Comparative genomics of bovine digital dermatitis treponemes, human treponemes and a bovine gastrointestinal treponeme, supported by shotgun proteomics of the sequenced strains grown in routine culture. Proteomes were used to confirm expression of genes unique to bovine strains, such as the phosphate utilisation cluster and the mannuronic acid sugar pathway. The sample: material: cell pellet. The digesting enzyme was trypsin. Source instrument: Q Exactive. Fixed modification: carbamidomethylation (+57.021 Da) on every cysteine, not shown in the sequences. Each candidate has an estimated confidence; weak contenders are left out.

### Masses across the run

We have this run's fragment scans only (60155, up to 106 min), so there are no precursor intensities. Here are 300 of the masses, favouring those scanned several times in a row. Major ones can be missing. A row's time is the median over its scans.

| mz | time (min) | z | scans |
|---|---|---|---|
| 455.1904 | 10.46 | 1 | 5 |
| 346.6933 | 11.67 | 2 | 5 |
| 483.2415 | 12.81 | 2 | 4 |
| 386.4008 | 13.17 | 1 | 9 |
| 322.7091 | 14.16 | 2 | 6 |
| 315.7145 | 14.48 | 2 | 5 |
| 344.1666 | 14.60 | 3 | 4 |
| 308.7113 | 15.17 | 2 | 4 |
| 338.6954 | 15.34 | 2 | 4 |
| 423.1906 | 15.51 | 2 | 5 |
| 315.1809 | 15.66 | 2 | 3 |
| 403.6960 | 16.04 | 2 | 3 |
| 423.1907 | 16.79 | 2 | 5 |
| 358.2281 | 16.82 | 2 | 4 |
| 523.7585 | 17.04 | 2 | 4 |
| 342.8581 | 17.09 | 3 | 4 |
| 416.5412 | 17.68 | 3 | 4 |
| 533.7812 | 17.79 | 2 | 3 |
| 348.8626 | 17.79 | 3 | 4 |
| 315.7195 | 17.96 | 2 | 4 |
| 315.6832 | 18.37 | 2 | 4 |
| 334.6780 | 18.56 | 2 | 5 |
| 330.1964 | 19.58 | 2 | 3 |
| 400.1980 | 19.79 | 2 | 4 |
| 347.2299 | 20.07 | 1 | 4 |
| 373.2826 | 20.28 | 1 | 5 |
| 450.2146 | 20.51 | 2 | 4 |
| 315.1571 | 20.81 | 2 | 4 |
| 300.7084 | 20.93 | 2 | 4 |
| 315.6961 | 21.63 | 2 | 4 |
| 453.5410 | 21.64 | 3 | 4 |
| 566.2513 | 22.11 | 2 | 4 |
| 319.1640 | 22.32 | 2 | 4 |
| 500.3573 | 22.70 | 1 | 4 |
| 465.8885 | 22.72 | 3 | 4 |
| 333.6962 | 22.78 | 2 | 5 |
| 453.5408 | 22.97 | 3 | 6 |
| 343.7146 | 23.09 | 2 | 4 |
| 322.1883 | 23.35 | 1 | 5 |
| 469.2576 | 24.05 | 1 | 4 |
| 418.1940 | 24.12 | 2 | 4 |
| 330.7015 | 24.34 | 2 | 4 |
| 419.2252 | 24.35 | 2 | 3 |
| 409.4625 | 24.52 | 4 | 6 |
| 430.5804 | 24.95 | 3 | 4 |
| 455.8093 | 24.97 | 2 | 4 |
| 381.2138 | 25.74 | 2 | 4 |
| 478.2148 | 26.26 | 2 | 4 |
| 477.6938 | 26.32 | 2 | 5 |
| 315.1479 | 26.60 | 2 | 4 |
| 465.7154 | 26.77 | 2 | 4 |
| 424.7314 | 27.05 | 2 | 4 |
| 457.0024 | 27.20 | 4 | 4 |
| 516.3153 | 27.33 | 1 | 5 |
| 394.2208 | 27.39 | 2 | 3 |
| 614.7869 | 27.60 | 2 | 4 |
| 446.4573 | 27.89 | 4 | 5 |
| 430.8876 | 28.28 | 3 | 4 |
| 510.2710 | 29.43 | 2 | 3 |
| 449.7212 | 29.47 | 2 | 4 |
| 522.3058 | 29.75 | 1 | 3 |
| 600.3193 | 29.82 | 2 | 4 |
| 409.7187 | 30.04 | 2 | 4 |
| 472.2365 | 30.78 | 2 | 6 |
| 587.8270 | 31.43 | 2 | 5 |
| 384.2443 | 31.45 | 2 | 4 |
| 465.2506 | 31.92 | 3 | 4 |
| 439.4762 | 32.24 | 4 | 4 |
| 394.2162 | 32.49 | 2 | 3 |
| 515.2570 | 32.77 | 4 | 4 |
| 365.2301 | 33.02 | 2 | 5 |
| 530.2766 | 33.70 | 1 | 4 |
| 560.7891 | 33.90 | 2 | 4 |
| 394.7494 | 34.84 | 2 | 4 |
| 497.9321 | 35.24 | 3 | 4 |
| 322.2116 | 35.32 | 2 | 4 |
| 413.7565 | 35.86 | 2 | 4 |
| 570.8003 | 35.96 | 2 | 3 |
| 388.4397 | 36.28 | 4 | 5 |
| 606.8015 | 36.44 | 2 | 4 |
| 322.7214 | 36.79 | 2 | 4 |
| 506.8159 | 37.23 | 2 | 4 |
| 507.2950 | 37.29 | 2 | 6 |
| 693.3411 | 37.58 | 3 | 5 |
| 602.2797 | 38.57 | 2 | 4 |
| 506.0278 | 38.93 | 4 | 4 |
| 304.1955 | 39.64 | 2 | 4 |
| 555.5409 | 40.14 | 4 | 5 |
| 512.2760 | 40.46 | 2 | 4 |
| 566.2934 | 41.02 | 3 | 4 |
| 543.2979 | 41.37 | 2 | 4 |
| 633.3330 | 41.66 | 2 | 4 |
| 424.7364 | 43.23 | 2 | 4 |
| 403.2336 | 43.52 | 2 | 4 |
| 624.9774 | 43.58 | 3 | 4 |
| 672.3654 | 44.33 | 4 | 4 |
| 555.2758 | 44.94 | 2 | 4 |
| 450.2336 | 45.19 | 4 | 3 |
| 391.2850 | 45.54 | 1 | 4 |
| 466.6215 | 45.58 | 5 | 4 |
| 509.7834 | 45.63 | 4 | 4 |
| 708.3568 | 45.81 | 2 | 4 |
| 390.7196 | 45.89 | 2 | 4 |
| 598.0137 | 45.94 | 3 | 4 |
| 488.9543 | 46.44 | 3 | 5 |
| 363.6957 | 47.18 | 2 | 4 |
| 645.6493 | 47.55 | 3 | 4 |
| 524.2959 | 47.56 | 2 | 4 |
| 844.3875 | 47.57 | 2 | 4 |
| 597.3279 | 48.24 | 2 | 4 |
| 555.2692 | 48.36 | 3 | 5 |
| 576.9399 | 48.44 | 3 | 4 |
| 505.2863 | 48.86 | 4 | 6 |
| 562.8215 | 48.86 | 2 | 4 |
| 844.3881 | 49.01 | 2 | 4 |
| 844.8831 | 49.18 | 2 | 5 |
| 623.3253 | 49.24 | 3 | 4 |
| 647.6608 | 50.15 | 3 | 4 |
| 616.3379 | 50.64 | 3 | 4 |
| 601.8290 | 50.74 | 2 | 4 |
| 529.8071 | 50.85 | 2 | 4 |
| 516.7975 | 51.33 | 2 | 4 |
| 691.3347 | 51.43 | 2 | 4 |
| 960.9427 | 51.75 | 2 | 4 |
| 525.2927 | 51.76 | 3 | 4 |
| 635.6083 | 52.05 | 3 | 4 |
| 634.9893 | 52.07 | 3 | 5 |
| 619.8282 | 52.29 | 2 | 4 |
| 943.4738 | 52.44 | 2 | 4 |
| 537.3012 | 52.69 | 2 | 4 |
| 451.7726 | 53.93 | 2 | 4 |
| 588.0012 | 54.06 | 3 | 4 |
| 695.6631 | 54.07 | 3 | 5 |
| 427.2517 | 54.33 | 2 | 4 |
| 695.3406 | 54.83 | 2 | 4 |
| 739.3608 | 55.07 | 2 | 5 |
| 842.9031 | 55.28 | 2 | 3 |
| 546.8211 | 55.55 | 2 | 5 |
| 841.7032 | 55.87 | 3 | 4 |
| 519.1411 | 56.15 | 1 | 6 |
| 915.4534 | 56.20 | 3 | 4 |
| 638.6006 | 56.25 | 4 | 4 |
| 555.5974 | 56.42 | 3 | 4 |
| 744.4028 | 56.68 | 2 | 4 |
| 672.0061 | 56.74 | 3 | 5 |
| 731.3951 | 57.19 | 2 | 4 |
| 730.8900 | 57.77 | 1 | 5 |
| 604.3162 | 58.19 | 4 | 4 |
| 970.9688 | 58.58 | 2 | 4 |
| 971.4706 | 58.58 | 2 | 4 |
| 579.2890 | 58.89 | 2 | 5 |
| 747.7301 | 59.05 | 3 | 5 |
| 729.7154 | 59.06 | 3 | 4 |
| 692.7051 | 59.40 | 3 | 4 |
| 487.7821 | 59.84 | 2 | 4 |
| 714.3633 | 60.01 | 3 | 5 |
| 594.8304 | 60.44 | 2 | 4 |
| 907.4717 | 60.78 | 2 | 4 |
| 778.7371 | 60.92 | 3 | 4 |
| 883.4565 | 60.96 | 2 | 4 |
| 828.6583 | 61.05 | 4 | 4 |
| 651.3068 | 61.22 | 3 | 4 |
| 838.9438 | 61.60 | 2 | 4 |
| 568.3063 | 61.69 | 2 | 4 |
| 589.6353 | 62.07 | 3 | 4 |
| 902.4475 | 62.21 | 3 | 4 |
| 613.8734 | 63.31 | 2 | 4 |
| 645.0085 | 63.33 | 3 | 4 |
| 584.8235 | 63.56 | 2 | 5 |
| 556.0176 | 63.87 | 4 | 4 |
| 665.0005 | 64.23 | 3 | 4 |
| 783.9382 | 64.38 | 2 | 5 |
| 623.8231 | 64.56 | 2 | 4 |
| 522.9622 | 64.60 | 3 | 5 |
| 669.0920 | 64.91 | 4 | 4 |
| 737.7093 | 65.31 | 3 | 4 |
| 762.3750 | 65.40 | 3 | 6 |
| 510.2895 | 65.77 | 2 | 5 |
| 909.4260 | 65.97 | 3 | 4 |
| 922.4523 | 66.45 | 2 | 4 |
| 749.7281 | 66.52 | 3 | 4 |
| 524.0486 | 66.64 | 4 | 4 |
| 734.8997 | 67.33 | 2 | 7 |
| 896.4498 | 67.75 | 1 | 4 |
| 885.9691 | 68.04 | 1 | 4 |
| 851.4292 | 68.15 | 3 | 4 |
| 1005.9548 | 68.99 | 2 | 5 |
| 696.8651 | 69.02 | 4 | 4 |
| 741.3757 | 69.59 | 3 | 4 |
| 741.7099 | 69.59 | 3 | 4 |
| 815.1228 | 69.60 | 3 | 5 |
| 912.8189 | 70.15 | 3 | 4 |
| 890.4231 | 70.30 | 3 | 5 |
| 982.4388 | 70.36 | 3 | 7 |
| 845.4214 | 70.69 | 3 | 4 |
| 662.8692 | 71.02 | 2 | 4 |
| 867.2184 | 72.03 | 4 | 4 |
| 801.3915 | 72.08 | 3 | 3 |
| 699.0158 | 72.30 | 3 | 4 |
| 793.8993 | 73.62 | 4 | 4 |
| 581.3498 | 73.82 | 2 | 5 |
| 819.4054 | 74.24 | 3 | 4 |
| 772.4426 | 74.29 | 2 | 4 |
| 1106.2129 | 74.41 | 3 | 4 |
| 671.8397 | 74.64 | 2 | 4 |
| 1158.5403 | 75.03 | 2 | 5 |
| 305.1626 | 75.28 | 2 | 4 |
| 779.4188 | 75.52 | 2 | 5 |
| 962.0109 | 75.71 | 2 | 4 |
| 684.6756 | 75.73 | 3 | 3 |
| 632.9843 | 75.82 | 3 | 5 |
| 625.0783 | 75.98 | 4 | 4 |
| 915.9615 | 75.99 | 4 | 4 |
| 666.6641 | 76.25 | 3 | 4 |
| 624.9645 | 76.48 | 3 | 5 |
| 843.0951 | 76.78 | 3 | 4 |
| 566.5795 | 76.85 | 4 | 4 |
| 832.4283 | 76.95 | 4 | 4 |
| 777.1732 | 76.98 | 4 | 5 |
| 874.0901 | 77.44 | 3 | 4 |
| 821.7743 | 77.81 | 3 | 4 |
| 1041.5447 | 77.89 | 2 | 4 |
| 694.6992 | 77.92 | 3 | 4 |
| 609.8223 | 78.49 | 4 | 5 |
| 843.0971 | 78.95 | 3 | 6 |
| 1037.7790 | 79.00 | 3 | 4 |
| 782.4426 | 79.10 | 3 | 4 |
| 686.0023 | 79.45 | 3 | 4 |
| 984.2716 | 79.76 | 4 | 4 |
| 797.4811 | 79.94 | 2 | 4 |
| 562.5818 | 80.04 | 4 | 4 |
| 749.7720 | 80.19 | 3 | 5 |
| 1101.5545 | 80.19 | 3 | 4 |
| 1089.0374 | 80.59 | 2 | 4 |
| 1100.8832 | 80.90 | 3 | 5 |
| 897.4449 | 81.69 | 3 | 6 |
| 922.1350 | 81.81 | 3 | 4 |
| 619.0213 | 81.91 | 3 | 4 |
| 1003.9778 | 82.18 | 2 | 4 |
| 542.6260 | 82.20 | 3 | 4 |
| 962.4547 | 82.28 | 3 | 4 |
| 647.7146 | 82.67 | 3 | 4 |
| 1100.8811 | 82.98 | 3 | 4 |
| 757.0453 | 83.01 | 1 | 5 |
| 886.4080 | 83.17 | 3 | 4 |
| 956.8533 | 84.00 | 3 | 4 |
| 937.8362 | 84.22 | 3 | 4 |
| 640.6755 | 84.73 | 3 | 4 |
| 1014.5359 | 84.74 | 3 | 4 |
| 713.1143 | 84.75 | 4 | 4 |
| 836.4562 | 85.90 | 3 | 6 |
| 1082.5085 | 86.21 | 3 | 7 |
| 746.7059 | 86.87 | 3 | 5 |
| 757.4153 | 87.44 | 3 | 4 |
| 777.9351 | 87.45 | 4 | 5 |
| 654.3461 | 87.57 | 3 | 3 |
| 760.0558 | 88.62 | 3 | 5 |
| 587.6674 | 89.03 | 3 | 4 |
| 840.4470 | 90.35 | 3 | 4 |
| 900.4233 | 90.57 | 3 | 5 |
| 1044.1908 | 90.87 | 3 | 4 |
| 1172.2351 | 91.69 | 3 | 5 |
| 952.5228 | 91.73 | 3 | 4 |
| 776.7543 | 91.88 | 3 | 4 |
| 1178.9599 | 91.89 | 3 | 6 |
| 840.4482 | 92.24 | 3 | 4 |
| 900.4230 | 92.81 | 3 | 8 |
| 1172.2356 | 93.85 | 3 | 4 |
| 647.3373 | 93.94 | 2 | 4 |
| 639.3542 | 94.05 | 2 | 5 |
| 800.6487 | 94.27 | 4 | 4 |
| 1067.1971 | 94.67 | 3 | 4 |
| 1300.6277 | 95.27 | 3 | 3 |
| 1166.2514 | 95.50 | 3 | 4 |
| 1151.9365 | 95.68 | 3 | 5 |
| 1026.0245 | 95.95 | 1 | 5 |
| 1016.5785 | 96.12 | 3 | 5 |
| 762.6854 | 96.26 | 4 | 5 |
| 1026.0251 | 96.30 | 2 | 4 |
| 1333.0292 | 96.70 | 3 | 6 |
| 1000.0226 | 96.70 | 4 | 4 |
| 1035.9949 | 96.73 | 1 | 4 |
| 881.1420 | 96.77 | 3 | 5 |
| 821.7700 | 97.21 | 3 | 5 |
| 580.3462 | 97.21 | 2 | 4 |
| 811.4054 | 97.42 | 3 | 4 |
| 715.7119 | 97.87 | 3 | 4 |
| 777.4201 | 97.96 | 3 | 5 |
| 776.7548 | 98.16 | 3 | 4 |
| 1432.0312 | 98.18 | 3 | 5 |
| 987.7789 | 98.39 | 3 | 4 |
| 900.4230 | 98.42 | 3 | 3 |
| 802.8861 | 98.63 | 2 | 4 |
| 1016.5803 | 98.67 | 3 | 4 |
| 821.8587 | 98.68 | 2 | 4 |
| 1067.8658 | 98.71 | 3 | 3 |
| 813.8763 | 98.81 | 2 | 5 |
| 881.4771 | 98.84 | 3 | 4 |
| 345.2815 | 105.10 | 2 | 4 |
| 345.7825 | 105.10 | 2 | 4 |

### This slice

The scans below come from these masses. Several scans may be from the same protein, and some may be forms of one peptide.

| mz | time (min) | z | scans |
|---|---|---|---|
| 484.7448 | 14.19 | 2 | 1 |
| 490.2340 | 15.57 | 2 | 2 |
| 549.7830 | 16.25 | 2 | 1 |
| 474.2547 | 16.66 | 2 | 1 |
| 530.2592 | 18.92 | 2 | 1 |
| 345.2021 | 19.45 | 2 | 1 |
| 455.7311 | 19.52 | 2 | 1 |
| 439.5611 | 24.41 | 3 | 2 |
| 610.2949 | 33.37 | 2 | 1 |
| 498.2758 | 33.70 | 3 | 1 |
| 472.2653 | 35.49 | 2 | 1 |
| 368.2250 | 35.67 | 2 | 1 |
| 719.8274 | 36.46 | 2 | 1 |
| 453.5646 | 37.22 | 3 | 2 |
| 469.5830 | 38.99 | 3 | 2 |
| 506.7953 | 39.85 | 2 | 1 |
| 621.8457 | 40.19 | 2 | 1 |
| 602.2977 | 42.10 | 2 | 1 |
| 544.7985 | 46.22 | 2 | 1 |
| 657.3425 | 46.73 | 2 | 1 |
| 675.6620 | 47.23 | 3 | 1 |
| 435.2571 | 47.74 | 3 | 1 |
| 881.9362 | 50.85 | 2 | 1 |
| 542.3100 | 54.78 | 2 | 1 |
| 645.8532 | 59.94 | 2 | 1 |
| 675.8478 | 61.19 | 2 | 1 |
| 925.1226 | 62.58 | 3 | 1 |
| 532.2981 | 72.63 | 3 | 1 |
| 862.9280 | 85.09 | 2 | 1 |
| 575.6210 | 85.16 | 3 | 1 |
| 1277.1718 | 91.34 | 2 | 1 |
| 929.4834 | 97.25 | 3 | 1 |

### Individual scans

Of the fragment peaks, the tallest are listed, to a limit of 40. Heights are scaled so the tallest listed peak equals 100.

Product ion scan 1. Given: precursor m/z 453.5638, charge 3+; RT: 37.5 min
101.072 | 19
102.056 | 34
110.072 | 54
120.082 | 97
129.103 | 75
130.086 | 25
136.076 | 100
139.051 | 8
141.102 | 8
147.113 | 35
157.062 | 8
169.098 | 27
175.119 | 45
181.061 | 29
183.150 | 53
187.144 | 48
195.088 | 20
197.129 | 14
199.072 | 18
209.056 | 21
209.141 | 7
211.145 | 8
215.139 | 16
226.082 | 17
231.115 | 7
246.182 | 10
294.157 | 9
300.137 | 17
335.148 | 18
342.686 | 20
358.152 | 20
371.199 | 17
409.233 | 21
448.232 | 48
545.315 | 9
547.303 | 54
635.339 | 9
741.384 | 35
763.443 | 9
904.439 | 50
Peaks accounted for: 175.119 y1 | 335.148 y2 | 448.232 y3 | 547.303 y4 | 342.686 y5^2 | 741.384 y6 | 371.199 y6^2 | 904.439 y7 | 226.082 b2-H2O | 102.056 a1 | 183.150 internal PL-CO | 195.088 internal GH | 211.145 internal PL | 294.157 internal GHV | 358.152 internal YGH | 110.072 imm H | 136.076 imm Y
Likeliest peptide: ENPLYGHVICR isolated at M+1 - 99%
From: FAD dependent oxidoreductase (FUT82_04420, A0A0B7GTD3, Treponema phagedenis)

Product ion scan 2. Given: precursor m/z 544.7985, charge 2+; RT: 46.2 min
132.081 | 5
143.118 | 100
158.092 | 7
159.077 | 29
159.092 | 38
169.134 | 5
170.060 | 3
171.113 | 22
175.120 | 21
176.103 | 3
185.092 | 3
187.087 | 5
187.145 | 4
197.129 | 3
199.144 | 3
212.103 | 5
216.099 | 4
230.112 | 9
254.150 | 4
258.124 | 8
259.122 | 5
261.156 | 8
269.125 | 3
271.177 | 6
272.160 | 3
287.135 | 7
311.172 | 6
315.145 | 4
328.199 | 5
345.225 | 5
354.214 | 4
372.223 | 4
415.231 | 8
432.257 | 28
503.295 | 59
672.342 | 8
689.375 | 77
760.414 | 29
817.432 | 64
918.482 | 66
Peaks accounted for: 175.120 y1 | 345.225 y3 | 432.257 y4 | 503.295 y5 | 689.375 y6 | 760.414 y7 | 817.432 y8 | 918.482 y9 | 171.113 b2 | 272.160 b3 | 158.092 y1-NH3 | 271.177 y2-NH3 | 328.199 y3-NH3 | 415.231 y4-NH3 | 672.342 y6-NH3 | 254.150 b3-H2O | 311.172 b4-H2O | 143.118 a2 | 159.077 internal TG | 216.099 internal ASG | 258.124 internal AW | 315.145 internal GAW | 159.092 imm W
Likeliest peptide: GITGAWASGIR - 99%
From: Pyridine nucleotide-disulfide oxidoreductase (FUT82_09305, A0A0B7GWH3, Treponema phagedenis)

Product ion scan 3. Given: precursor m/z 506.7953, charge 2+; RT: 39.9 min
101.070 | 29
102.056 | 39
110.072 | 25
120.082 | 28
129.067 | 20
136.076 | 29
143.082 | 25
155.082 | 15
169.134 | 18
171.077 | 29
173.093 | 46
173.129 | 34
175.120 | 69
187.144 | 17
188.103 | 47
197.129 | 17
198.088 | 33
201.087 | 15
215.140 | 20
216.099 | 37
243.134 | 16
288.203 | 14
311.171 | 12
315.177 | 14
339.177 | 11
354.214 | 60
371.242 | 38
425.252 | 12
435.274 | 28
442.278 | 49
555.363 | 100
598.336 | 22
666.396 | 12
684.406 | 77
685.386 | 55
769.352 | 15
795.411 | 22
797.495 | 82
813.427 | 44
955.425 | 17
Peaks accounted for: 175.120 y1 | 371.242 y3 | 442.278 y4 | 555.363 y5 | 684.406 y6 | 797.495 y7 | 216.099 b2 | 354.214 y3-NH3 | 425.252 y4-NH3 | 666.396 y6-H2O | 198.088 b2-H2O | 311.171 b3-H2O | 188.103 a2 | 169.134 internal PV-CO | 187.144 internal TL-CO | 197.129 internal PV | 215.140 internal TL | 243.134 internal LE | 102.056 imm E
Likeliest peptide: NTLELAPVR - 99%
From: ABC transporter permease (FUT82_04220, A0AAE6IS68, Treponema phagedenis)

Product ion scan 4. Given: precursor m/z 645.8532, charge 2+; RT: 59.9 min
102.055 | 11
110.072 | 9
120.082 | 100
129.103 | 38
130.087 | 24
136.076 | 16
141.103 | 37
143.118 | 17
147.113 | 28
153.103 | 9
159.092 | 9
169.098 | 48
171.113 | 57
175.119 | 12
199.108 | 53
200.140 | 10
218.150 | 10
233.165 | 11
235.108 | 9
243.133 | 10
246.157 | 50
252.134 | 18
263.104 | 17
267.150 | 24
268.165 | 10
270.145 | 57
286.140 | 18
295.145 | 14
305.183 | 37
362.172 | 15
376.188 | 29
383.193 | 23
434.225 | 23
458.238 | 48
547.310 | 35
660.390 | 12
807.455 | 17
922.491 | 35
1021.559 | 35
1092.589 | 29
Peaks accounted for: 147.113 y1 | 218.150 y2 | 305.183 y3 | 434.225 y4 | 547.310 y5 | 660.390 y6 | 807.455 y7 | 922.491 y8 | 1021.559 y9 | 1092.589 y10 | 199.108 b2 | 270.145 b3 | 129.103 y1-H2O | 130.087 y1-NH3 | 200.140 y2-H2O | 252.134 b3-H2O | 171.113 a2 | 141.103 internal PA-CO | 169.098 internal PA | 235.108 internal DF-CO | 243.133 internal LE | 263.104 internal DF | 268.165 internal PAV | 286.140 internal AVD | 362.172 internal VDF | 376.188 internal DFI | 383.193 internal PAVD | 102.055 imm E | 120.082 imm F
Likeliest peptide: TPAVDFILESAK - 99%
From: Nucleoside hydrolase (FUT82_09765, A0A0B7GSZ1, Treponema phagedenis)

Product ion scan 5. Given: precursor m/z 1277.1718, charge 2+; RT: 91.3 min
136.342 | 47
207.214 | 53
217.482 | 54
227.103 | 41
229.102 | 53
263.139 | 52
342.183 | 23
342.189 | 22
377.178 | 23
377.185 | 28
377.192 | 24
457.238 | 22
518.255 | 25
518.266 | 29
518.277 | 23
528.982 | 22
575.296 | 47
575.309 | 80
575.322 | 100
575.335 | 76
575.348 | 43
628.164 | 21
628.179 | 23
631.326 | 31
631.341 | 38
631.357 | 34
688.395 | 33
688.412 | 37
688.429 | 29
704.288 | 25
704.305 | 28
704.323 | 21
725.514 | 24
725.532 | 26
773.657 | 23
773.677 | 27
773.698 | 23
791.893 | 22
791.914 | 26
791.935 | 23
Peaks accounted for: none made
Likeliest peptide: unassigned

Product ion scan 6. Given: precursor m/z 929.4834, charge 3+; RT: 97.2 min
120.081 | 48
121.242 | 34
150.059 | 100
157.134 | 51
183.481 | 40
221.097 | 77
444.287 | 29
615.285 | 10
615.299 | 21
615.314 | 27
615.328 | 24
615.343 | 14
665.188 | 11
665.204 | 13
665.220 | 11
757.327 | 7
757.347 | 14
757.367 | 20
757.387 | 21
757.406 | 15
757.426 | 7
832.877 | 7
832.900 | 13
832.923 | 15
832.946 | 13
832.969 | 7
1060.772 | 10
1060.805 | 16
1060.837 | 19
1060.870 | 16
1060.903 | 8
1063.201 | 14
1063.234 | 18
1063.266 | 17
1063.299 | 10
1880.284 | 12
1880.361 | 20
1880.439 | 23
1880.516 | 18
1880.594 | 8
Peaks accounted for: none made
Likeliest peptide: no reliable match

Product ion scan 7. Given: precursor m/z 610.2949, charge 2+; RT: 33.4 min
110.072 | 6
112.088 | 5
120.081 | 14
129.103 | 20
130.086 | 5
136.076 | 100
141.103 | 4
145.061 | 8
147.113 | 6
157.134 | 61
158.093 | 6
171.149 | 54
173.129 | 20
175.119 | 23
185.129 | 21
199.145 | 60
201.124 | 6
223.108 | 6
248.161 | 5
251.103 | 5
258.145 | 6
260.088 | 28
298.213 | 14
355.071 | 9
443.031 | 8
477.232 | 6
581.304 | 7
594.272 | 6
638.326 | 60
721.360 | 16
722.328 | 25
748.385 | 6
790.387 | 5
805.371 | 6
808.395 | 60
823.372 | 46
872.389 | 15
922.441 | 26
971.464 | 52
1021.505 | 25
Peaks accounted for: 175.119 y1 | 581.304 y5 | 638.326 y6 | 872.389 y8 | 185.129 b2 | 158.093 y1-NH3 | 721.360 y7-CH4SO | 808.395 y8-CH4SO | 971.464 y9-CH4SO | 157.134 a2 | 112.088 imm R-NH3 | 136.076 imm Y
Likeliest peptide: AIYSM[Oxidation]GGSVYR - 99%
From: Nucleoside hydrolase (FUT82_09765, A0A0B7GSZ1, Treponema phagedenis)

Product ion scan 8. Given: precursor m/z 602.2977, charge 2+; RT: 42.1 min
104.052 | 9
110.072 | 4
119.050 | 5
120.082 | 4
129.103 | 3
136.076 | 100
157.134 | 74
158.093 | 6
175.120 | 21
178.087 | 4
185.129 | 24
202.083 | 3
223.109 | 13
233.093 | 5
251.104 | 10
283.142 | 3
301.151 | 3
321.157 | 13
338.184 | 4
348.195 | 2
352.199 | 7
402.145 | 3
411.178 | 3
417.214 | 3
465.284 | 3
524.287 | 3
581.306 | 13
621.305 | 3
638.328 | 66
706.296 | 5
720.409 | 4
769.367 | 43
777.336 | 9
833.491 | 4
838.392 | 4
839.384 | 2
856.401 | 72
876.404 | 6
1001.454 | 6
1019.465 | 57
Compared with scan 7, the neutral mass is about 15.99 Da lighter. Shared peaks include that scan's b2, y1, y5 and y6. Moved by the same mass: scan 7's y8 to 856.401.
Peaks accounted for: 175.120 y1 | 338.184 y2 | 524.287 y4 | 581.306 y5 | 638.328 y6 | 769.367 y7 | 856.401 y8 | 1019.465 y9 | 185.129 b2 | 348.195 b3 | 158.093 y1-NH3 | 321.157 y2-NH3 | 621.305 y6-NH3 | 838.392 y8-H2O | 1001.454 y9-H2O | 417.214 b4-H2O | 157.134 a2 | 202.083 internal GGS | 223.109 internal YS-CO | 233.093 internal YS-H2O | 251.104 internal YS | 301.151 internal GGSV | 104.052 imm M | 136.076 imm Y
Likeliest peptide: AIYSMGGSVYR - 99%
From: Nucleoside hydrolase (FUT82_09765, A0A0B7GSZ1, Treponema phagedenis)

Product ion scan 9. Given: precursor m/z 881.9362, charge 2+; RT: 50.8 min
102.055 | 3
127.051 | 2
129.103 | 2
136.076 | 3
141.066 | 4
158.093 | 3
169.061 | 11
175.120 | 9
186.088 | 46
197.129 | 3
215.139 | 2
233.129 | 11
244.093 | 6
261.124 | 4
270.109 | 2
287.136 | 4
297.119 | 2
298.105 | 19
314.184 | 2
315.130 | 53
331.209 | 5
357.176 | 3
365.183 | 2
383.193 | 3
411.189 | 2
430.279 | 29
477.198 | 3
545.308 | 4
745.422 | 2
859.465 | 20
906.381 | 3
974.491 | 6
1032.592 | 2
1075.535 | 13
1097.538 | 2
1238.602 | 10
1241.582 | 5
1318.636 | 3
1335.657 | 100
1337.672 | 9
Peaks accounted for: 175.120 y1 | 331.209 y3 | 430.279 y4 | 545.308 y5 | 745.422 y7 | 859.465 y8 | 974.491 y9 | 1075.535 y10 | 1238.602 y11 | 1335.657 y12 | 186.088 b2 | 315.130 b3 | 314.184 y3-NH3 | 1318.636 y12-NH3 | 169.061 b2-NH3 | 297.119 b3-H2O | 298.105 b3-NH3 | 411.189 b4-NH3 | 158.093 a2 | 287.136 a3 | 233.129 internal PY-CO | 244.093 internal NE | 261.124 internal PY | 357.176 internal NEI | 477.198 internal PYTD | 102.055 imm E | 136.076 imm Y
Likeliest peptide: ANEIPYTDNSIDVGVR - 99%
From: Pyridine nucleotide-disulfide oxidoreductase (FUT82_09305, A0A0B7GWH3, Treponema phagedenis)

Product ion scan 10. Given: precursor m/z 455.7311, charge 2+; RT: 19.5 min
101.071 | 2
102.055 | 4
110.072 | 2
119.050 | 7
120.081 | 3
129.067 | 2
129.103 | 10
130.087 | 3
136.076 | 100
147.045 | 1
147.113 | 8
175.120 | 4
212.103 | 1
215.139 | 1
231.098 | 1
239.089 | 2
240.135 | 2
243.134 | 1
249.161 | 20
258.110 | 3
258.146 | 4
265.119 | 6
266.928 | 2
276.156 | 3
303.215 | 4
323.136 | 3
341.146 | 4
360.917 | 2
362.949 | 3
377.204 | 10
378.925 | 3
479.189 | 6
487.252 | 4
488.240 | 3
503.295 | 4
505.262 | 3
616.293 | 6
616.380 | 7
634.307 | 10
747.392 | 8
Peaks accounted for: 147.113 y1 | 276.156 y2 | 377.204 y3 | 505.262 y4 | 634.307 y5 | 747.392 y6 | 129.103 y1-H2O | 130.087 y1-NH3 | 258.146 y2-H2O | 487.252 y4-H2O | 488.240 y4-NH3 | 616.293 y5-H2O | 249.161 a2 | 215.139 internal LE-CO | 231.098 internal TE | 243.134 internal LE | 258.110 internal EQ | 101.071 imm Q | 102.055 imm E | 136.076 imm Y
Likeliest peptide: YLEQTEK - 99%
From: Pyridine nucleotide-disulfide oxidoreductase (FUT82_09305, A0A0B7GWH3, Treponema phagedenis)

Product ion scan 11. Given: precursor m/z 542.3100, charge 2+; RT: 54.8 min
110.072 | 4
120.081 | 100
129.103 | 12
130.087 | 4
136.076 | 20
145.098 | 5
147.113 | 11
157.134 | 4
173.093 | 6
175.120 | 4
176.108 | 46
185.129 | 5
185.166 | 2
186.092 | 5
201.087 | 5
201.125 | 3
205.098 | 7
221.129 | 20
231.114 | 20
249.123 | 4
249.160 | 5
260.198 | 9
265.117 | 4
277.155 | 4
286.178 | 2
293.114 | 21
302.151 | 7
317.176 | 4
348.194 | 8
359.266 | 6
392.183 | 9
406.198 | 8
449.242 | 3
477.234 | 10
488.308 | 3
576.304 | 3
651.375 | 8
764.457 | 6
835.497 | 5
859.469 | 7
Peaks accounted for: 147.113 y1 | 260.198 y2 | 359.266 y3 | 488.308 y4 | 651.375 y5 | 764.457 y6 | 835.497 y7 | 249.123 b2 | 129.103 y1-H2O | 130.087 y1-NH3 | 231.114 b2-H2O | 302.151 b3-H2O | 221.129 a2 | 145.098 internal TA-CO | 157.134 internal AL-CO | 173.093 internal TA | 185.129 internal AL | 249.160 internal LY-CO | 265.117 internal YE-CO | 277.155 internal LY | 286.178 internal TAL | 293.114 internal YE | 348.194 internal ALY | 392.183 internal YEV | 406.198 internal LYE | 449.242 internal TALY | 477.234 internal ALYE | 120.081 imm F | 136.076 imm Y
Likeliest peptide: FTALYEVIK - 99%
From: Nucleoside triphosphate pyrophosphohydrolase (mazG, A0AAE6IWR3, Treponema phagedenis)

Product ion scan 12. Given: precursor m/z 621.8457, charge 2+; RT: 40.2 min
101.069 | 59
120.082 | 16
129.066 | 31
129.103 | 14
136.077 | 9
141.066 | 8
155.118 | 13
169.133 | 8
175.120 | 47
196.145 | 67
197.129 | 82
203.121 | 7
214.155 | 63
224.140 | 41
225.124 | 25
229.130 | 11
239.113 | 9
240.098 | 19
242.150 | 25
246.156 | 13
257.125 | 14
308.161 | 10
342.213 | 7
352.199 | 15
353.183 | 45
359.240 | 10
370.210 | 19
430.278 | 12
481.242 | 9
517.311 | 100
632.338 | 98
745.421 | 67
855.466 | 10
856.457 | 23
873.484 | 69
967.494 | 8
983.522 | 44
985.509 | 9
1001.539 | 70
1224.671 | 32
Peaks accounted for: 175.120 y1 | 246.156 y2 | 359.240 y3 | 430.278 y4 | 517.311 y5 | 632.338 y6 | 745.421 y7 | 873.484 y8 | 1001.539 y9 | 242.150 b2 | 370.210 b3 | 229.130 y2-NH3 | 308.161 y6-NH3^2 | 855.466 y8-H2O | 856.457 y8-NH3 | 983.522 y9-H2O | 224.140 b2-H2O | 225.124 b2-NH3 | 352.199 b3-H2O | 353.183 b3-NH3 | 481.242 b4-NH3 | 101.069 a1 | 214.155 a2 | 342.213 a3 | 257.125 internal QQ
Likeliest peptide: QLQQIDSALAR - 99%
From: C4-type zinc finger protein, DksA/TraR family (FUT82_03930, A0A0B7GXE2, Treponema phagedenis)

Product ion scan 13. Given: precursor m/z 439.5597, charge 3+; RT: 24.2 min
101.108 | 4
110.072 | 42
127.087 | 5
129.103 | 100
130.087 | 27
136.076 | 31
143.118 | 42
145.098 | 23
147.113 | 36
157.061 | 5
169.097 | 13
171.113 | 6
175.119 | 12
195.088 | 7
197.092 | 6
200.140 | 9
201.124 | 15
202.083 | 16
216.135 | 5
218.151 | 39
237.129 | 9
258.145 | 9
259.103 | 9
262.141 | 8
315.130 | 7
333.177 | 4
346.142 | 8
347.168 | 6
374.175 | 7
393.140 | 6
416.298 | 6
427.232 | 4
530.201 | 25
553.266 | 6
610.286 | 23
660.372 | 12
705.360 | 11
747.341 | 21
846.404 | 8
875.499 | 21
Peaks accounted for: 147.113 y1 | 218.151 y2 | 333.177 y3 | 553.266 y5 | 610.286 y6 | 747.341 y7 | 374.175 y7^2 | 846.404 y8 | 129.103 y1-H2O | 130.087 y1-NH3 | 200.140 y2-H2O | 201.124 y2-NH3 | 197.092 b2-NH3 | 143.118 internal GI-CO | 171.113 internal GI | 195.088 internal HG | 202.083 internal NS | 258.145 internal SGI | 259.103 internal NSG | 393.140 internal GGYD | 101.108 imm K | 110.072 imm H | 136.076 imm Y
Likeliest peptide: VNSGIVHGGYDAK - 99%
From: FAD dependent oxidoreductase (FUT82_04420, A0A0B7GTD3, Treponema phagedenis)

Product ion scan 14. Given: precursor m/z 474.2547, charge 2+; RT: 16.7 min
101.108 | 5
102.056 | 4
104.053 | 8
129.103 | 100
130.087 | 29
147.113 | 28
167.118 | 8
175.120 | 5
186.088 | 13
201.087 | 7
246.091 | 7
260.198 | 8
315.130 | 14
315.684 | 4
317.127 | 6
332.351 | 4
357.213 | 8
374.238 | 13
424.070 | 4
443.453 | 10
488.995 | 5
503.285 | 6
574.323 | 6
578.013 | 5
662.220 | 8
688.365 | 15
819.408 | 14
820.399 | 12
Peaks accounted for: 147.113 y1 | 260.198 y2 | 374.238 y3 | 503.285 y4 | 574.323 y5 | 688.365 y6 | 819.408 y7 | 129.103 y1-H2O | 130.087 y1-NH3 | 357.213 y3-NH3 | 101.108 a1 | 315.130 internal NAE | 317.127 internal MNA | 102.056 imm E | 104.053 imm M
Likeliest peptide: KMNAENLK - 99%
From: Nucleoside triphosphate pyrophosphohydrolase (mazG, A0AAE6IWR3, Treponema phagedenis)

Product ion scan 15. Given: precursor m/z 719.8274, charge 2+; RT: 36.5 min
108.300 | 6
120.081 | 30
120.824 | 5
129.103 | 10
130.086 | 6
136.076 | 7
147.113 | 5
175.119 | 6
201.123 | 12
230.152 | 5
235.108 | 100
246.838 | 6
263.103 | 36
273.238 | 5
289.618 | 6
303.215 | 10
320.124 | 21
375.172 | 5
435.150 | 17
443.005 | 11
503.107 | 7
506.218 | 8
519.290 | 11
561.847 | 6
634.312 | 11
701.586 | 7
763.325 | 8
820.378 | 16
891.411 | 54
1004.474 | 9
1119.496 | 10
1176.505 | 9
Peaks accounted for: 147.113 y1 | 303.215 y2 | 519.290 y4 | 634.312 y5 | 375.172 y6^2 | 820.378 y7 | 891.411 y8 | 263.103 b2 | 320.124 b3 | 435.150 b4 | 129.103 y1-H2O | 130.086 y1-NH3 | 235.108 a2 | 120.081 imm F
Likeliest peptide: DFGDIAADDTDRK - 99%
From: C4-type zinc finger protein, DksA/TraR family (FUT82_03930, A0A0B7GXE2, Treponema phagedenis)

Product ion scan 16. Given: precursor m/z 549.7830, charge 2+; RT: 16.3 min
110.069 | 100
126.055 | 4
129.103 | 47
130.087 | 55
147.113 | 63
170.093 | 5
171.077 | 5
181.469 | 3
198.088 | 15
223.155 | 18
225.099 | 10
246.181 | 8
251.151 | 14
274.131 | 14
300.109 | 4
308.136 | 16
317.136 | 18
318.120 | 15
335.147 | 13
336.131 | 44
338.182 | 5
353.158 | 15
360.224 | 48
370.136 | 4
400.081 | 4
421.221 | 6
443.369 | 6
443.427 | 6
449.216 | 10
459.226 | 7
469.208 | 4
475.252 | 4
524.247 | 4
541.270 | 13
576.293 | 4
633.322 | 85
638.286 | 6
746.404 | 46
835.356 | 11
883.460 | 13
Peaks accounted for: 147.113 y1 | 246.181 y2 | 360.224 y4 | 475.252 y5 | 576.293 y6 | 633.322 y7 | 746.404 y8 | 883.460 y9 | 353.158 b3 | 129.103 y1-H2O | 130.087 y1-NH3 | 198.088 b2-H2O | 335.147 b3-H2O | 336.131 b3-NH3 | 449.216 b4-NH3 | 541.270 prec-NH3^2 | 223.155 internal HL-CO | 225.099 internal SH | 251.151 internal HL | 338.182 internal SHL | 110.069 imm H
Likeliest peptide: QSHLGTDGGVK - 99%
From: Pyridine nucleotide-disulfide oxidoreductase (FUT82_09305, A0A0B7GWH3, Treponema phagedenis)

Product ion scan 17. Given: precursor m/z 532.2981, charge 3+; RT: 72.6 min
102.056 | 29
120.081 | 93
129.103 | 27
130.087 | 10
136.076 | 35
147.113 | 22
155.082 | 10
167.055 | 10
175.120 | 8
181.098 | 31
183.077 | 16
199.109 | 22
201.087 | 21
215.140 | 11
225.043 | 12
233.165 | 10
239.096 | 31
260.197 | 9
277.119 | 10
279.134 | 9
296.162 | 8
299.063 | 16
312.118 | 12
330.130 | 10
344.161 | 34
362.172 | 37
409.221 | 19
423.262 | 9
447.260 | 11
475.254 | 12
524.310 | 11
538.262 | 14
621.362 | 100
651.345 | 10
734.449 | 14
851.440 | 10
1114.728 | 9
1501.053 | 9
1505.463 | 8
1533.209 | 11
Peaks accounted for: 147.113 y1 | 260.197 y2 | 423.262 y3 | 524.310 y4 | 621.362 y5 | 734.449 y6 | 201.087 b2 | 330.130 b3 | 129.103 y1-H2O | 130.087 y1-NH3 | 183.077 b2-H2O | 312.118 b3-H2O | 102.056 a1 | 181.098 internal PT-H2O | 199.109 internal PT | 277.119 internal EF | 344.161 internal PTY-H2O | 362.172 internal PTY | 475.254 internal LPTY | 120.081 imm F | 136.076 imm Y
Likeliest peptide: EAEFISAILPTYIK - 99%
From: Nucleoside hydrolase (FUT82_09765, A0A0B7GSZ1, Treponema phagedenis)

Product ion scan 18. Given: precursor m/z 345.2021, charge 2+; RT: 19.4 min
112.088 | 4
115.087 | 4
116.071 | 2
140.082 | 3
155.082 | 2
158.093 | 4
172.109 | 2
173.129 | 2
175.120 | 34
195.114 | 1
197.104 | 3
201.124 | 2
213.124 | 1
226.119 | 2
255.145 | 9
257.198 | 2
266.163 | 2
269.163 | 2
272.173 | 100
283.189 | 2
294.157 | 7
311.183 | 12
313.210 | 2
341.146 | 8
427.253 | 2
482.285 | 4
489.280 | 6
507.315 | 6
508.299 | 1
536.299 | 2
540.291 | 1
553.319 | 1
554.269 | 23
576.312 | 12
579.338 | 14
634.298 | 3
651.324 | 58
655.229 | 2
Peaks accounted for: 175.120 y1 | 489.280 y5 | 576.312 y6 | 201.124 b2 | 158.093 y1-NH3 | 173.129 a2 | 112.088 imm R-NH3
Likeliest peptide: ISSGGLR - 90%
From: Pyridine nucleotide-disulfide oxidoreductase (FUT82_09305, A0A0B7GWH3, Treponema phagedenis)

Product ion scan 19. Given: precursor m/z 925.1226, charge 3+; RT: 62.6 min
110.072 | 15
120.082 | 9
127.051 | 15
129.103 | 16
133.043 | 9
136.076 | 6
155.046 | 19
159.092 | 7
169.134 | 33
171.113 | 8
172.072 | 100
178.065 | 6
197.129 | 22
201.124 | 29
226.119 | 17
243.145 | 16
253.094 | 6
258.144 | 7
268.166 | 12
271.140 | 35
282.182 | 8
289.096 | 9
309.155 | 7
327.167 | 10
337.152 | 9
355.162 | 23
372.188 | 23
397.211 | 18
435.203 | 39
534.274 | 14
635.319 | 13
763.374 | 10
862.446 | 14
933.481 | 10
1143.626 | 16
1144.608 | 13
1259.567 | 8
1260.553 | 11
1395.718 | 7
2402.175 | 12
Peaks accounted for: 435.203 y3 | 534.274 y4 | 635.319 y5 | 763.374 y6 | 862.446 y7 | 933.481 y8 | 1143.626 y10 | 1395.718 y12 | 2402.175 y20 | 172.072 b2 | 271.140 b3 | 372.188 b4 | 129.103 y1-H2O | 258.144 y2-NH3 | 309.155 y5-H2O^2 | 155.046 b2-NH3 | 355.162 b4-NH3 | 243.145 a3 | 169.134 internal PV-CO | 171.113 internal VA | 197.129 internal PV | 201.124 internal VT | 253.094 internal HD | 268.166 internal PVA | 282.182 internal PLA | 289.096 internal CQ | 397.211 internal PVAE | 110.072 imm H | 120.082 imm F | 133.043 imm C(cam) | 136.076 imm Y | 159.092 imm W
Likeliest peptide: GNVTPVAEFNYWHDPLAVQTVCQK - 90%
From: Nucleoside hydrolase (FUT82_09765, A0A0B7GSZ1, Treponema phagedenis)

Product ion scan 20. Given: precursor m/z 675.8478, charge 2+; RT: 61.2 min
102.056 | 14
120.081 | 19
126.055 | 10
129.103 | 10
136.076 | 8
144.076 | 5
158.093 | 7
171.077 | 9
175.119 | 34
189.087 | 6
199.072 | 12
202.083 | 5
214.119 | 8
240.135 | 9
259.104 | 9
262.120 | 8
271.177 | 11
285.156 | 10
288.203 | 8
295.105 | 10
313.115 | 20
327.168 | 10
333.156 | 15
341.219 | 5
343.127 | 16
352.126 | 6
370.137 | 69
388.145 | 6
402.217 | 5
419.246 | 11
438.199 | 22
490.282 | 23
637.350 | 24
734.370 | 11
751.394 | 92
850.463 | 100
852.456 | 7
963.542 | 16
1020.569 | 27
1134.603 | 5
Peaks accounted for: 175.119 y1 | 288.203 y2 | 419.246 y3 | 490.282 y4 | 637.350 y5 | 751.394 y6 | 850.463 y7 | 963.542 y8 | 1020.569 y9 | 1134.603 y10 | 388.145 b4 | 158.093 y1-NH3 | 271.177 y2-NH3 | 402.217 y3-NH3 | 734.370 y6-NH3 | 199.072 b2-H2O | 313.115 b3-H2O | 370.137 b4-H2O | 102.056 a1 | 189.087 a2 | 202.083 internal SN | 214.119 internal VN | 259.104 internal SNG | 262.120 internal NF | 285.156 internal NGL | 333.156 internal NFA | 120.081 imm F
Likeliest peptide: ESNGLVNFAMLR - 99%
From: Pyridine nucleotide-disulfide oxidoreductase (FUT82_09305, A0A0B7GWH3, Treponema phagedenis)

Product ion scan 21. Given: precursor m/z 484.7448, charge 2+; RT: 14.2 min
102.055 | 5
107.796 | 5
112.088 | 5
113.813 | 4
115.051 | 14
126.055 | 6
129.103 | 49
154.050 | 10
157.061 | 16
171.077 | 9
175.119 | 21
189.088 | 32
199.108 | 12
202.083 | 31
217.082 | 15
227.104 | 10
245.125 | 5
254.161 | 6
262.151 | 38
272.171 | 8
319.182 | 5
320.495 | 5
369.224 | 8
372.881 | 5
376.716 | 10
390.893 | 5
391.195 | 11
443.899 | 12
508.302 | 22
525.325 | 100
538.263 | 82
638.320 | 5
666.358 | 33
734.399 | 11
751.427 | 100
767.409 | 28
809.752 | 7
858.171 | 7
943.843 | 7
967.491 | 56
Peaks accounted for: 175.119 y1 | 262.151 y2 | 391.195 y3 | 538.263 y4 | 666.358 y5 | 767.409 y6 | 202.083 b2 | 245.125 y2-NH3 | 102.055 imm E | 112.088 imm R-NH3
Likeliest peptide: SNTKFESR - 99%
From: Nucleoside triphosphate pyrophosphohydrolase (mazG, A0AAE6IWR3, Treponema phagedenis)

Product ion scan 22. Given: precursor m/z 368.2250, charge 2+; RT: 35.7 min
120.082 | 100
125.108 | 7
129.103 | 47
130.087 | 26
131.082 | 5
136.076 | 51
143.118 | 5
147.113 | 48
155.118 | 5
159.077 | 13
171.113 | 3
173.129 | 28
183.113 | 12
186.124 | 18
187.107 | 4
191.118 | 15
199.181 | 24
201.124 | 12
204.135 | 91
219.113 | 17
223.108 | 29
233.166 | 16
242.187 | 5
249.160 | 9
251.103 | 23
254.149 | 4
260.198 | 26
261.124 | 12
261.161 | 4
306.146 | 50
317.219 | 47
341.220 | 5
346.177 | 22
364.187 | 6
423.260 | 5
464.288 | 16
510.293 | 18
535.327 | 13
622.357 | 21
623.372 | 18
Peaks accounted for: 147.113 y1 | 204.135 y2 | 317.219 y3 | 464.288 y4 | 535.327 y5 | 622.357 y6 | 201.124 b2 | 129.103 y1-H2O | 130.087 y1-NH3 | 186.124 y2-H2O | 187.107 y2-NH3 | 183.113 b2-H2O | 254.149 b3-H2O | 173.129 a2 | 131.082 internal SA-CO | 143.118 internal IG-CO | 159.077 internal SA | 171.113 internal IG | 191.118 internal AF-CO | 219.113 internal AF | 233.166 internal FI-CO | 261.161 internal FI | 306.146 internal SAF | 120.082 imm F
Likeliest peptide: LSAFIGK - 99%
From: Nucleoside hydrolase (FUT82_09765, A0A0B7GSZ1, Treponema phagedenis)

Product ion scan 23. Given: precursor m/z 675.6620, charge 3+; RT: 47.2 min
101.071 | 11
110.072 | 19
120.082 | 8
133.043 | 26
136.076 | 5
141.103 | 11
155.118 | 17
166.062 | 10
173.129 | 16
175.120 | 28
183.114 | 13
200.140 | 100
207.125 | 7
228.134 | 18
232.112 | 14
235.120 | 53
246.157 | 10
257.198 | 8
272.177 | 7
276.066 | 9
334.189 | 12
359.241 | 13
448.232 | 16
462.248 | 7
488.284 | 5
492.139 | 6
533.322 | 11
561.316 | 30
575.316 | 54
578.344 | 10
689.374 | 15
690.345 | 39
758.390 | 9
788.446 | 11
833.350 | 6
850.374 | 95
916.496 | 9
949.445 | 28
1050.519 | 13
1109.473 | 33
Peaks accounted for: 175.120 y1 | 246.157 y2 | 359.241 y3 | 488.284 y4 | 575.316 y5 | 690.345 y6 | 850.374 y7 | 949.445 y8 | 1109.473 y9 | 228.134 b2 | 462.248 b4 | 561.316 b5 | 788.446 b7 | 916.496 b8 | 833.350 y7-NH3 | 200.140 a2 | 533.322 a5 | 207.125 internal PH-CO | 235.120 internal PH | 276.066 internal CD | 334.189 internal PHV | 448.232 internal PHVN | 492.139 internal CDSE | 689.374 internal PHVNLQ | 101.071 imm Q | 110.072 imm H | 133.043 imm C(cam)
Likeliest peptide: NIPHVNLQCVCDSEIAR - 99%
From: Nucleoside hydrolase (FUT82_09765, A0A0B7GSZ1, Treponema phagedenis)

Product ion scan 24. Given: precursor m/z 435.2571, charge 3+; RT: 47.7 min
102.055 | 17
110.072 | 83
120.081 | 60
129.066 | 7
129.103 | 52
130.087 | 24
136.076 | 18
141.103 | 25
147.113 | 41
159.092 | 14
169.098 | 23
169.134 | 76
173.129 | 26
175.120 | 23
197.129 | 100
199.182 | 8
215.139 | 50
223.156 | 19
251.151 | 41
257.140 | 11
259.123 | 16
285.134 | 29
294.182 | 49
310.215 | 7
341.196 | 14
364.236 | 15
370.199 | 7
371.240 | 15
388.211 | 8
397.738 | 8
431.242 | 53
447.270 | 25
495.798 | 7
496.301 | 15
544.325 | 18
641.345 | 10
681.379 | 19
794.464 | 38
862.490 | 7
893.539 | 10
Peaks accounted for: 147.113 y1 | 294.182 y2 | 431.242 y3 | 544.325 y4 | 681.379 y5 | 341.196 y5^2 | 794.464 y6 | 397.738 y6^2 | 893.539 y7 | 447.270 y7^2 | 495.798 y8^2 | 129.103 y1-H2O | 130.087 y1-NH3 | 102.055 a1 | 215.139 a2 | 141.103 internal AP-CO | 169.098 internal AP | 169.134 internal PV-CO | 197.129 internal PV | 223.156 internal LH-CO | 251.151 internal LH | 257.140 internal HF-CO | 285.134 internal HF | 310.215 internal PVL | 364.236 internal LHL | 388.211 internal HLH | 110.072 imm H | 120.081 imm F
Likeliest peptide: ELAPVLHLHFK - 99%
From: FAD dependent oxidoreductase (FUT82_04420, A0A0B7GTD3, Treponema phagedenis)

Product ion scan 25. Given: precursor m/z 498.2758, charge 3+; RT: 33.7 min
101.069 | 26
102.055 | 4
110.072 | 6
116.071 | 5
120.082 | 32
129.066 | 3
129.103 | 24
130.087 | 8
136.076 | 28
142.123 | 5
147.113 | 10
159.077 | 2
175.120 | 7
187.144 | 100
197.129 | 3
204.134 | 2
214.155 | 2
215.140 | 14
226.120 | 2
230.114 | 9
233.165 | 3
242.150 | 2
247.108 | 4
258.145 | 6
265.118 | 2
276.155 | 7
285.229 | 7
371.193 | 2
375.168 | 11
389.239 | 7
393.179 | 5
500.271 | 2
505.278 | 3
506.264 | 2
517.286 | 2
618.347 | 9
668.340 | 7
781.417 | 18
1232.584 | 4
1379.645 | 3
Peaks accounted for: none made
Likeliest peptide: no peptide assigned

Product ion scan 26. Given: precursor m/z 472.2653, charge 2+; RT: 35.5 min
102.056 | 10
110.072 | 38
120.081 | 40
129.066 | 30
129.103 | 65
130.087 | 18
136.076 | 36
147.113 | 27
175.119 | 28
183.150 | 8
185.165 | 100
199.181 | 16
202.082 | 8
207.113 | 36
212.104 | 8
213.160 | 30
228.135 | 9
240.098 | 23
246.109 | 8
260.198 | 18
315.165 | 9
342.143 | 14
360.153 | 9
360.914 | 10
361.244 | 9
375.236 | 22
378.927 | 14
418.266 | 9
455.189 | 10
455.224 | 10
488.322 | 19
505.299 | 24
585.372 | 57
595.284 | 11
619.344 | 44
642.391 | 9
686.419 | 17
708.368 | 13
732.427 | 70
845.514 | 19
Peaks accounted for: 175.119 y1 | 375.236 y3 | 488.322 y4 | 585.372 y5 | 686.419 y6 | 240.098 b2-H2O | 102.056 a1
Likeliest peptide: EQTPLSLR - 99%
From: Nucleoside triphosphate pyrophosphohydrolase (mazG, A0AAE6IWR3, Treponema phagedenis)
Looks chimeric with: VLLNSGTLK (2+, m/z 472.79): 147.113 y1 | 213.160 b2 | 260.198 y2 | 361.244 y3 | 418.266 y4 | 505.299 y5 | 619.344 y6 | 732.427 y7 | 845.514 y8

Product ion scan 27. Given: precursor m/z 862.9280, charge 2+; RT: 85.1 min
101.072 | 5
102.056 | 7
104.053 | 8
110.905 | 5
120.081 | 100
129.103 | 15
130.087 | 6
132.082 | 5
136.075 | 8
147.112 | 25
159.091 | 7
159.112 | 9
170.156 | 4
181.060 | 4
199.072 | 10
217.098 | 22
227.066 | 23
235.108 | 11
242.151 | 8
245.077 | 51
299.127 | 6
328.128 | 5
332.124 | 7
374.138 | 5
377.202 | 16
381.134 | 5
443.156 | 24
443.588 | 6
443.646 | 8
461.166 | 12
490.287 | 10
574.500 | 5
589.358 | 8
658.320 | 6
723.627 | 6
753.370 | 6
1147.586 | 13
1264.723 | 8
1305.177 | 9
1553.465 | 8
Peaks accounted for: 147.112 y1 | 377.202 y3 | 490.287 y4 | 589.358 y5 | 245.077 b2 | 129.103 y1-H2O | 130.087 y1-NH3 | 227.066 b2-H2O | 374.138 b3-H2O | 461.166 b4-H2O | 102.056 a1 | 217.098 internal FS-H2O | 235.108 internal FS | 242.151 internal LQ | 101.072 imm Q | 104.053 imm M | 120.081 imm F
Likeliest peptide: EDFSVADMLQVLTEK - 90%
From: Nucleoside triphosphate pyrophosphohydrolase (mazG, A0AAE6IWR3, Treponema phagedenis)

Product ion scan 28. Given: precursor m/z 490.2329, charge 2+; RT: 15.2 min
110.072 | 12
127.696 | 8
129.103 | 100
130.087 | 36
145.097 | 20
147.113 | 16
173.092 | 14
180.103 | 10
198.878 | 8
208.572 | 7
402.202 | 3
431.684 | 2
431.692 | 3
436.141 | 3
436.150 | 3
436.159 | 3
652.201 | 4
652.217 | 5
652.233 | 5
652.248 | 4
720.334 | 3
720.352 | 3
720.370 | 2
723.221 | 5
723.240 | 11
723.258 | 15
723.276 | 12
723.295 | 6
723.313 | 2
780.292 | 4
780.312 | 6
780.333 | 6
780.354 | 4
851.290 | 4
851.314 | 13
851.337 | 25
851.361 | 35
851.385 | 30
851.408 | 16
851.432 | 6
Peaks accounted for: none made
Likeliest peptide: unidentified

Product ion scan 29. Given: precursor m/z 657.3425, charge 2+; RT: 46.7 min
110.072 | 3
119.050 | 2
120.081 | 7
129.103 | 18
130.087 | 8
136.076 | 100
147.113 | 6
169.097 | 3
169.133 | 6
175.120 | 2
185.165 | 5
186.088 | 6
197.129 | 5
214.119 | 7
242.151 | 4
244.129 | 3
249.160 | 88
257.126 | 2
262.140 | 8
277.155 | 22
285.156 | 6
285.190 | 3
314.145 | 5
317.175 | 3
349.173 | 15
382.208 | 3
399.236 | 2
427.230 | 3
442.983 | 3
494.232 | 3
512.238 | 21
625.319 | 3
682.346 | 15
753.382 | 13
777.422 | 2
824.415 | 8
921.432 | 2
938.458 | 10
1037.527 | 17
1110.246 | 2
Peaks accounted for: 147.113 y1 | 262.140 y2 | 349.173 y3 | 512.238 y4 | 625.319 y5 | 682.346 y6 | 753.382 y7 | 824.415 y8 | 938.458 y9 | 1037.527 y10 | 277.155 b2 | 129.103 y1-H2O | 130.087 y1-NH3 | 244.129 y2-H2O | 921.432 y9-NH3 | 249.160 a2 | 186.088 internal NA | 214.119 internal VN | 242.151 internal AGL | 257.126 internal NAA | 285.156 internal VNA | 314.145 internal NAAG | 136.076 imm Y
Likeliest peptide: YIVNAAGLYSDK - 99%
From: FAD dependent oxidoreductase (FUT82_04420, A0A0B7GTD3, Treponema phagedenis)

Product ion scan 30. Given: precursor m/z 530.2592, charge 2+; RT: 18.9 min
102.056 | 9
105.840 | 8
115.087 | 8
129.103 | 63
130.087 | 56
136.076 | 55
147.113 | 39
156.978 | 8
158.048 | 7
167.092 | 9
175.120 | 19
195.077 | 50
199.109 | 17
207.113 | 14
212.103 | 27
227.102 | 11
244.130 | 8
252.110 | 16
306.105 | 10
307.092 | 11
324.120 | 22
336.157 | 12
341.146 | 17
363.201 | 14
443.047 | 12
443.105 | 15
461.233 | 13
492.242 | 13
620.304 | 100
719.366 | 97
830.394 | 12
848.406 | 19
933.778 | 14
Peaks accounted for: 175.120 y1 | 363.201 y3 | 492.242 y4 | 620.304 y6 | 719.366 y7 | 848.406 y8 | 212.103 b2 | 341.146 b3 | 830.394 y8-H2O | 195.077 b2-NH3 | 324.120 b3-NH3 | 199.109 internal PE-CO | 227.102 internal PE | 102.056 imm E
Likeliest peptide: NPEVGAETSR - 99%
From: FAD dependent oxidoreductase (FUT82_04420, A0A0B7GTD3, Treponema phagedenis)

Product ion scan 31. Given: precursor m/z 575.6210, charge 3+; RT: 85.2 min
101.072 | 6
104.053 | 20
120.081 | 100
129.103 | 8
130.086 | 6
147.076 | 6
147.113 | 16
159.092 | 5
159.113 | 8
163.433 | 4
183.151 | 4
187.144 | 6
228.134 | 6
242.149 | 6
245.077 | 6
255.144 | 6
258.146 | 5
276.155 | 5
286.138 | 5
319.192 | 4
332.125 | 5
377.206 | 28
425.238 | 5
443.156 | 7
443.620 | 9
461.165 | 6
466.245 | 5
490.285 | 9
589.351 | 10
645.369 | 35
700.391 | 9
The same neutral mass as scan 27, at another charge and at about the same time. The peaks in common include scan 27's b2, y1, y3, y4 and y5.
Peaks accounted for: 147.113 y1 | 276.155 y2 | 377.206 y3 | 490.285 y4 | 589.351 y5 | 245.077 b2 | 129.103 y1-H2O | 130.086 y1-NH3 | 258.146 y2-H2O | 700.391 y6-NH3 | 461.165 b4-H2O | 228.134 internal QV | 242.149 internal LQ | 286.138 internal VAD | 101.072 imm Q | 104.053 imm M | 120.081 imm F
Likeliest peptide: EDFSVADMLQVLTEK - 90%
From: Nucleoside triphosphate pyrophosphohydrolase (mazG, A0AAE6IWR3, Treponema phagedenis)

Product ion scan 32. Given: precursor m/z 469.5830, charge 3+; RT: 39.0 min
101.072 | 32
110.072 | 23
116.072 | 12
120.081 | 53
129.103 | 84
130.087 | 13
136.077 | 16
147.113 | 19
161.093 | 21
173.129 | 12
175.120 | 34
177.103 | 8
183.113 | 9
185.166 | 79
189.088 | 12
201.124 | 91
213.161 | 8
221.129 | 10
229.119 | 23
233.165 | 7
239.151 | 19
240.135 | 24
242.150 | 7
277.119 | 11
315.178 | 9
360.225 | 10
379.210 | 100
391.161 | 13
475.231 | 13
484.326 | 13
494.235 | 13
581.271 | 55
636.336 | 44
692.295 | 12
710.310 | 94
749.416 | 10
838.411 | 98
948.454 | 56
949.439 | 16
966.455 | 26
Peaks accounted for: 175.120 y1 | 379.210 y3 | 494.235 y4 | 581.271 y5 | 710.310 y6 | 838.411 y7 | 966.455 y8 | 213.161 b2 | 692.295 y6-H2O | 948.454 y8-H2O | 949.439 y8-NH3 | 475.231 y8-NH3^2 | 185.166 a2 | 201.124 internal LD-CO | 229.119 internal LD | 242.150 internal IQ | 101.072 imm Q | 120.081 imm F
Likeliest peptide: VLDIQKESDGFR - 99%
From: FAD dependent oxidoreductase (FUT82_04420, A0A0B7GTD3, Treponema phagedenis)

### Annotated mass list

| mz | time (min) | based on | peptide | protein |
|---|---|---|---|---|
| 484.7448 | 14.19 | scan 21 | SNTKFESR | mazG |
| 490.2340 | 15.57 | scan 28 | unknown | - |
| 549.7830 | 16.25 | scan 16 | QSHLGTDGGVK | Pyridine nucleotide-disulfide oxidoreductase (A0A0B7GWH3) |
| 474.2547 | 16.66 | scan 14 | KMNAENLK | mazG |
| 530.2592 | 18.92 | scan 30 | NPEVGAETSR | FAD dependent oxidoreductase (A0A0B7GTD3) |
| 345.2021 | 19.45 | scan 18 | ISSGGLR | Pyridine nucleotide-disulfide oxidoreductase (A0A0B7GWH3) |
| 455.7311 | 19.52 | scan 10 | YLEQTEK | Pyridine nucleotide-disulfide oxidoreductase (A0A0B7GWH3) |
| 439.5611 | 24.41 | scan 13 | VNSGIVHGGYDAK | FAD dependent oxidoreductase (A0A0B7GTD3) |
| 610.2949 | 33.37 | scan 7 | AIYSM[Oxidation]GGSVYR | Nucleoside hydrolase (A0A0B7GSZ1) |
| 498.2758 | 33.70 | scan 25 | unknown | - |
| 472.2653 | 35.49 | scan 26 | EQTPLSLR | mazG |
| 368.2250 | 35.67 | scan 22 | LSAFIGK | Nucleoside hydrolase (A0A0B7GSZ1) |
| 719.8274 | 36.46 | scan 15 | DFGDIAADDTDRK | C4-type zinc finger protein, DksA/TraR family (A0A0B7GXE2) |
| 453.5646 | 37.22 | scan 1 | ENPLYGHVICR isolated at M+1 | FAD dependent oxidoreductase (A0A0B7GTD3) |
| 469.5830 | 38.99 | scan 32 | VLDIQKESDGFR | FAD dependent oxidoreductase (A0A0B7GTD3) |
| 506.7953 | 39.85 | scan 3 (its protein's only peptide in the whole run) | NTLELAPVR | ABC transporter permease (A0AAE6IS68) (rests on one peptide) |
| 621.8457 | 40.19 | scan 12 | QLQQIDSALAR | C4-type zinc finger protein, DksA/TraR family (A0A0B7GXE2) |
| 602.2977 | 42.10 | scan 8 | AIYSMGGSVYR | Nucleoside hydrolase (A0A0B7GSZ1) |
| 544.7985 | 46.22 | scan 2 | GITGAWASGIR | Pyridine nucleotide-disulfide oxidoreductase (A0A0B7GWH3) |
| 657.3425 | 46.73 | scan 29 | YIVNAAGLYSDK | FAD dependent oxidoreductase (A0A0B7GTD3) |
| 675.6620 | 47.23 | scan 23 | NIPHVNLQCVCDSEIAR | Nucleoside hydrolase (A0A0B7GSZ1) |
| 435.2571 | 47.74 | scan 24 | ELAPVLHLHFK | FAD dependent oxidoreductase (A0A0B7GTD3) |
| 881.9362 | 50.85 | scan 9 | ANEIPYTDNSIDVGVR | Pyridine nucleotide-disulfide oxidoreductase (A0A0B7GWH3) |
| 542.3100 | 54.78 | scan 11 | FTALYEVIK | mazG |
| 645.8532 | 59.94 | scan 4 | TPAVDFILESAK | Nucleoside hydrolase (A0A0B7GSZ1) |
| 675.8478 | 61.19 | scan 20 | ESNGLVNFAMLR | Pyridine nucleotide-disulfide oxidoreductase (A0A0B7GWH3) |
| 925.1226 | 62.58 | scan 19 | GNVTPVAEFNYWHDPLAVQTVCQK | Nucleoside hydrolase (A0A0B7GSZ1) |
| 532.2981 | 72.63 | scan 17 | EAEFISAILPTYIK | Nucleoside hydrolase (A0A0B7GSZ1) |
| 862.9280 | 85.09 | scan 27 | EDFSVADMLQVLTEK | mazG |
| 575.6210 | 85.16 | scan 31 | EDFSVADMLQVLTEK | mazG |
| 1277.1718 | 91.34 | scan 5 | unknown | - |
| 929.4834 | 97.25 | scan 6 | unknown | - |

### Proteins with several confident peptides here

- Scans 1, 13, 24, 29, 30 and 32: 6 peptides of FAD dependent oxidoreductase (FUT82_04420, A0A0B7GTD3, Treponema phagedenis). These scans cover residues 33-55, 73-83, 172-183, 195-206 and 391-401 of its 480 residues.
- Scans 2, 9, 10, 16, 18 and 20: 6 peptides of Pyridine nucleotide-disulfide oxidoreductase (FUT82_09305, A0A0B7GWH3, Treponema phagedenis). These scans cover residues 39-45, 71-77, 108-118, 180-195, 258-269 and 407-417 of its 428 residues.
- Scans 4, 7, 8, 17, 19, 22 and 23: 6 peptides of Nucleoside hydrolase (FUT82_09765, A0A0B7GSZ1, Treponema phagedenis). These scans cover residues 53-59, 108-119, 152-186, 221-234 and 264-280 of its 342 residues.
- Scans 11, 14, 21, 26, 27 and 31: 5 peptides of Nucleoside triphosphate pyrophosphohydrolase (mazG, A0AAE6IWR3, Treponema phagedenis). These scans cover residues 8-16, 29-36, 85-99, 234-241 and 248-255 of its 277 residues.
- Scans 12 and 15: 2 peptides of C4-type zinc finger protein, DksA/TraR family (FUT82_03930, A0A0B7GXE2, Treponema phagedenis). These scans cover residues 42-54 and 66-76 of its 120 residues.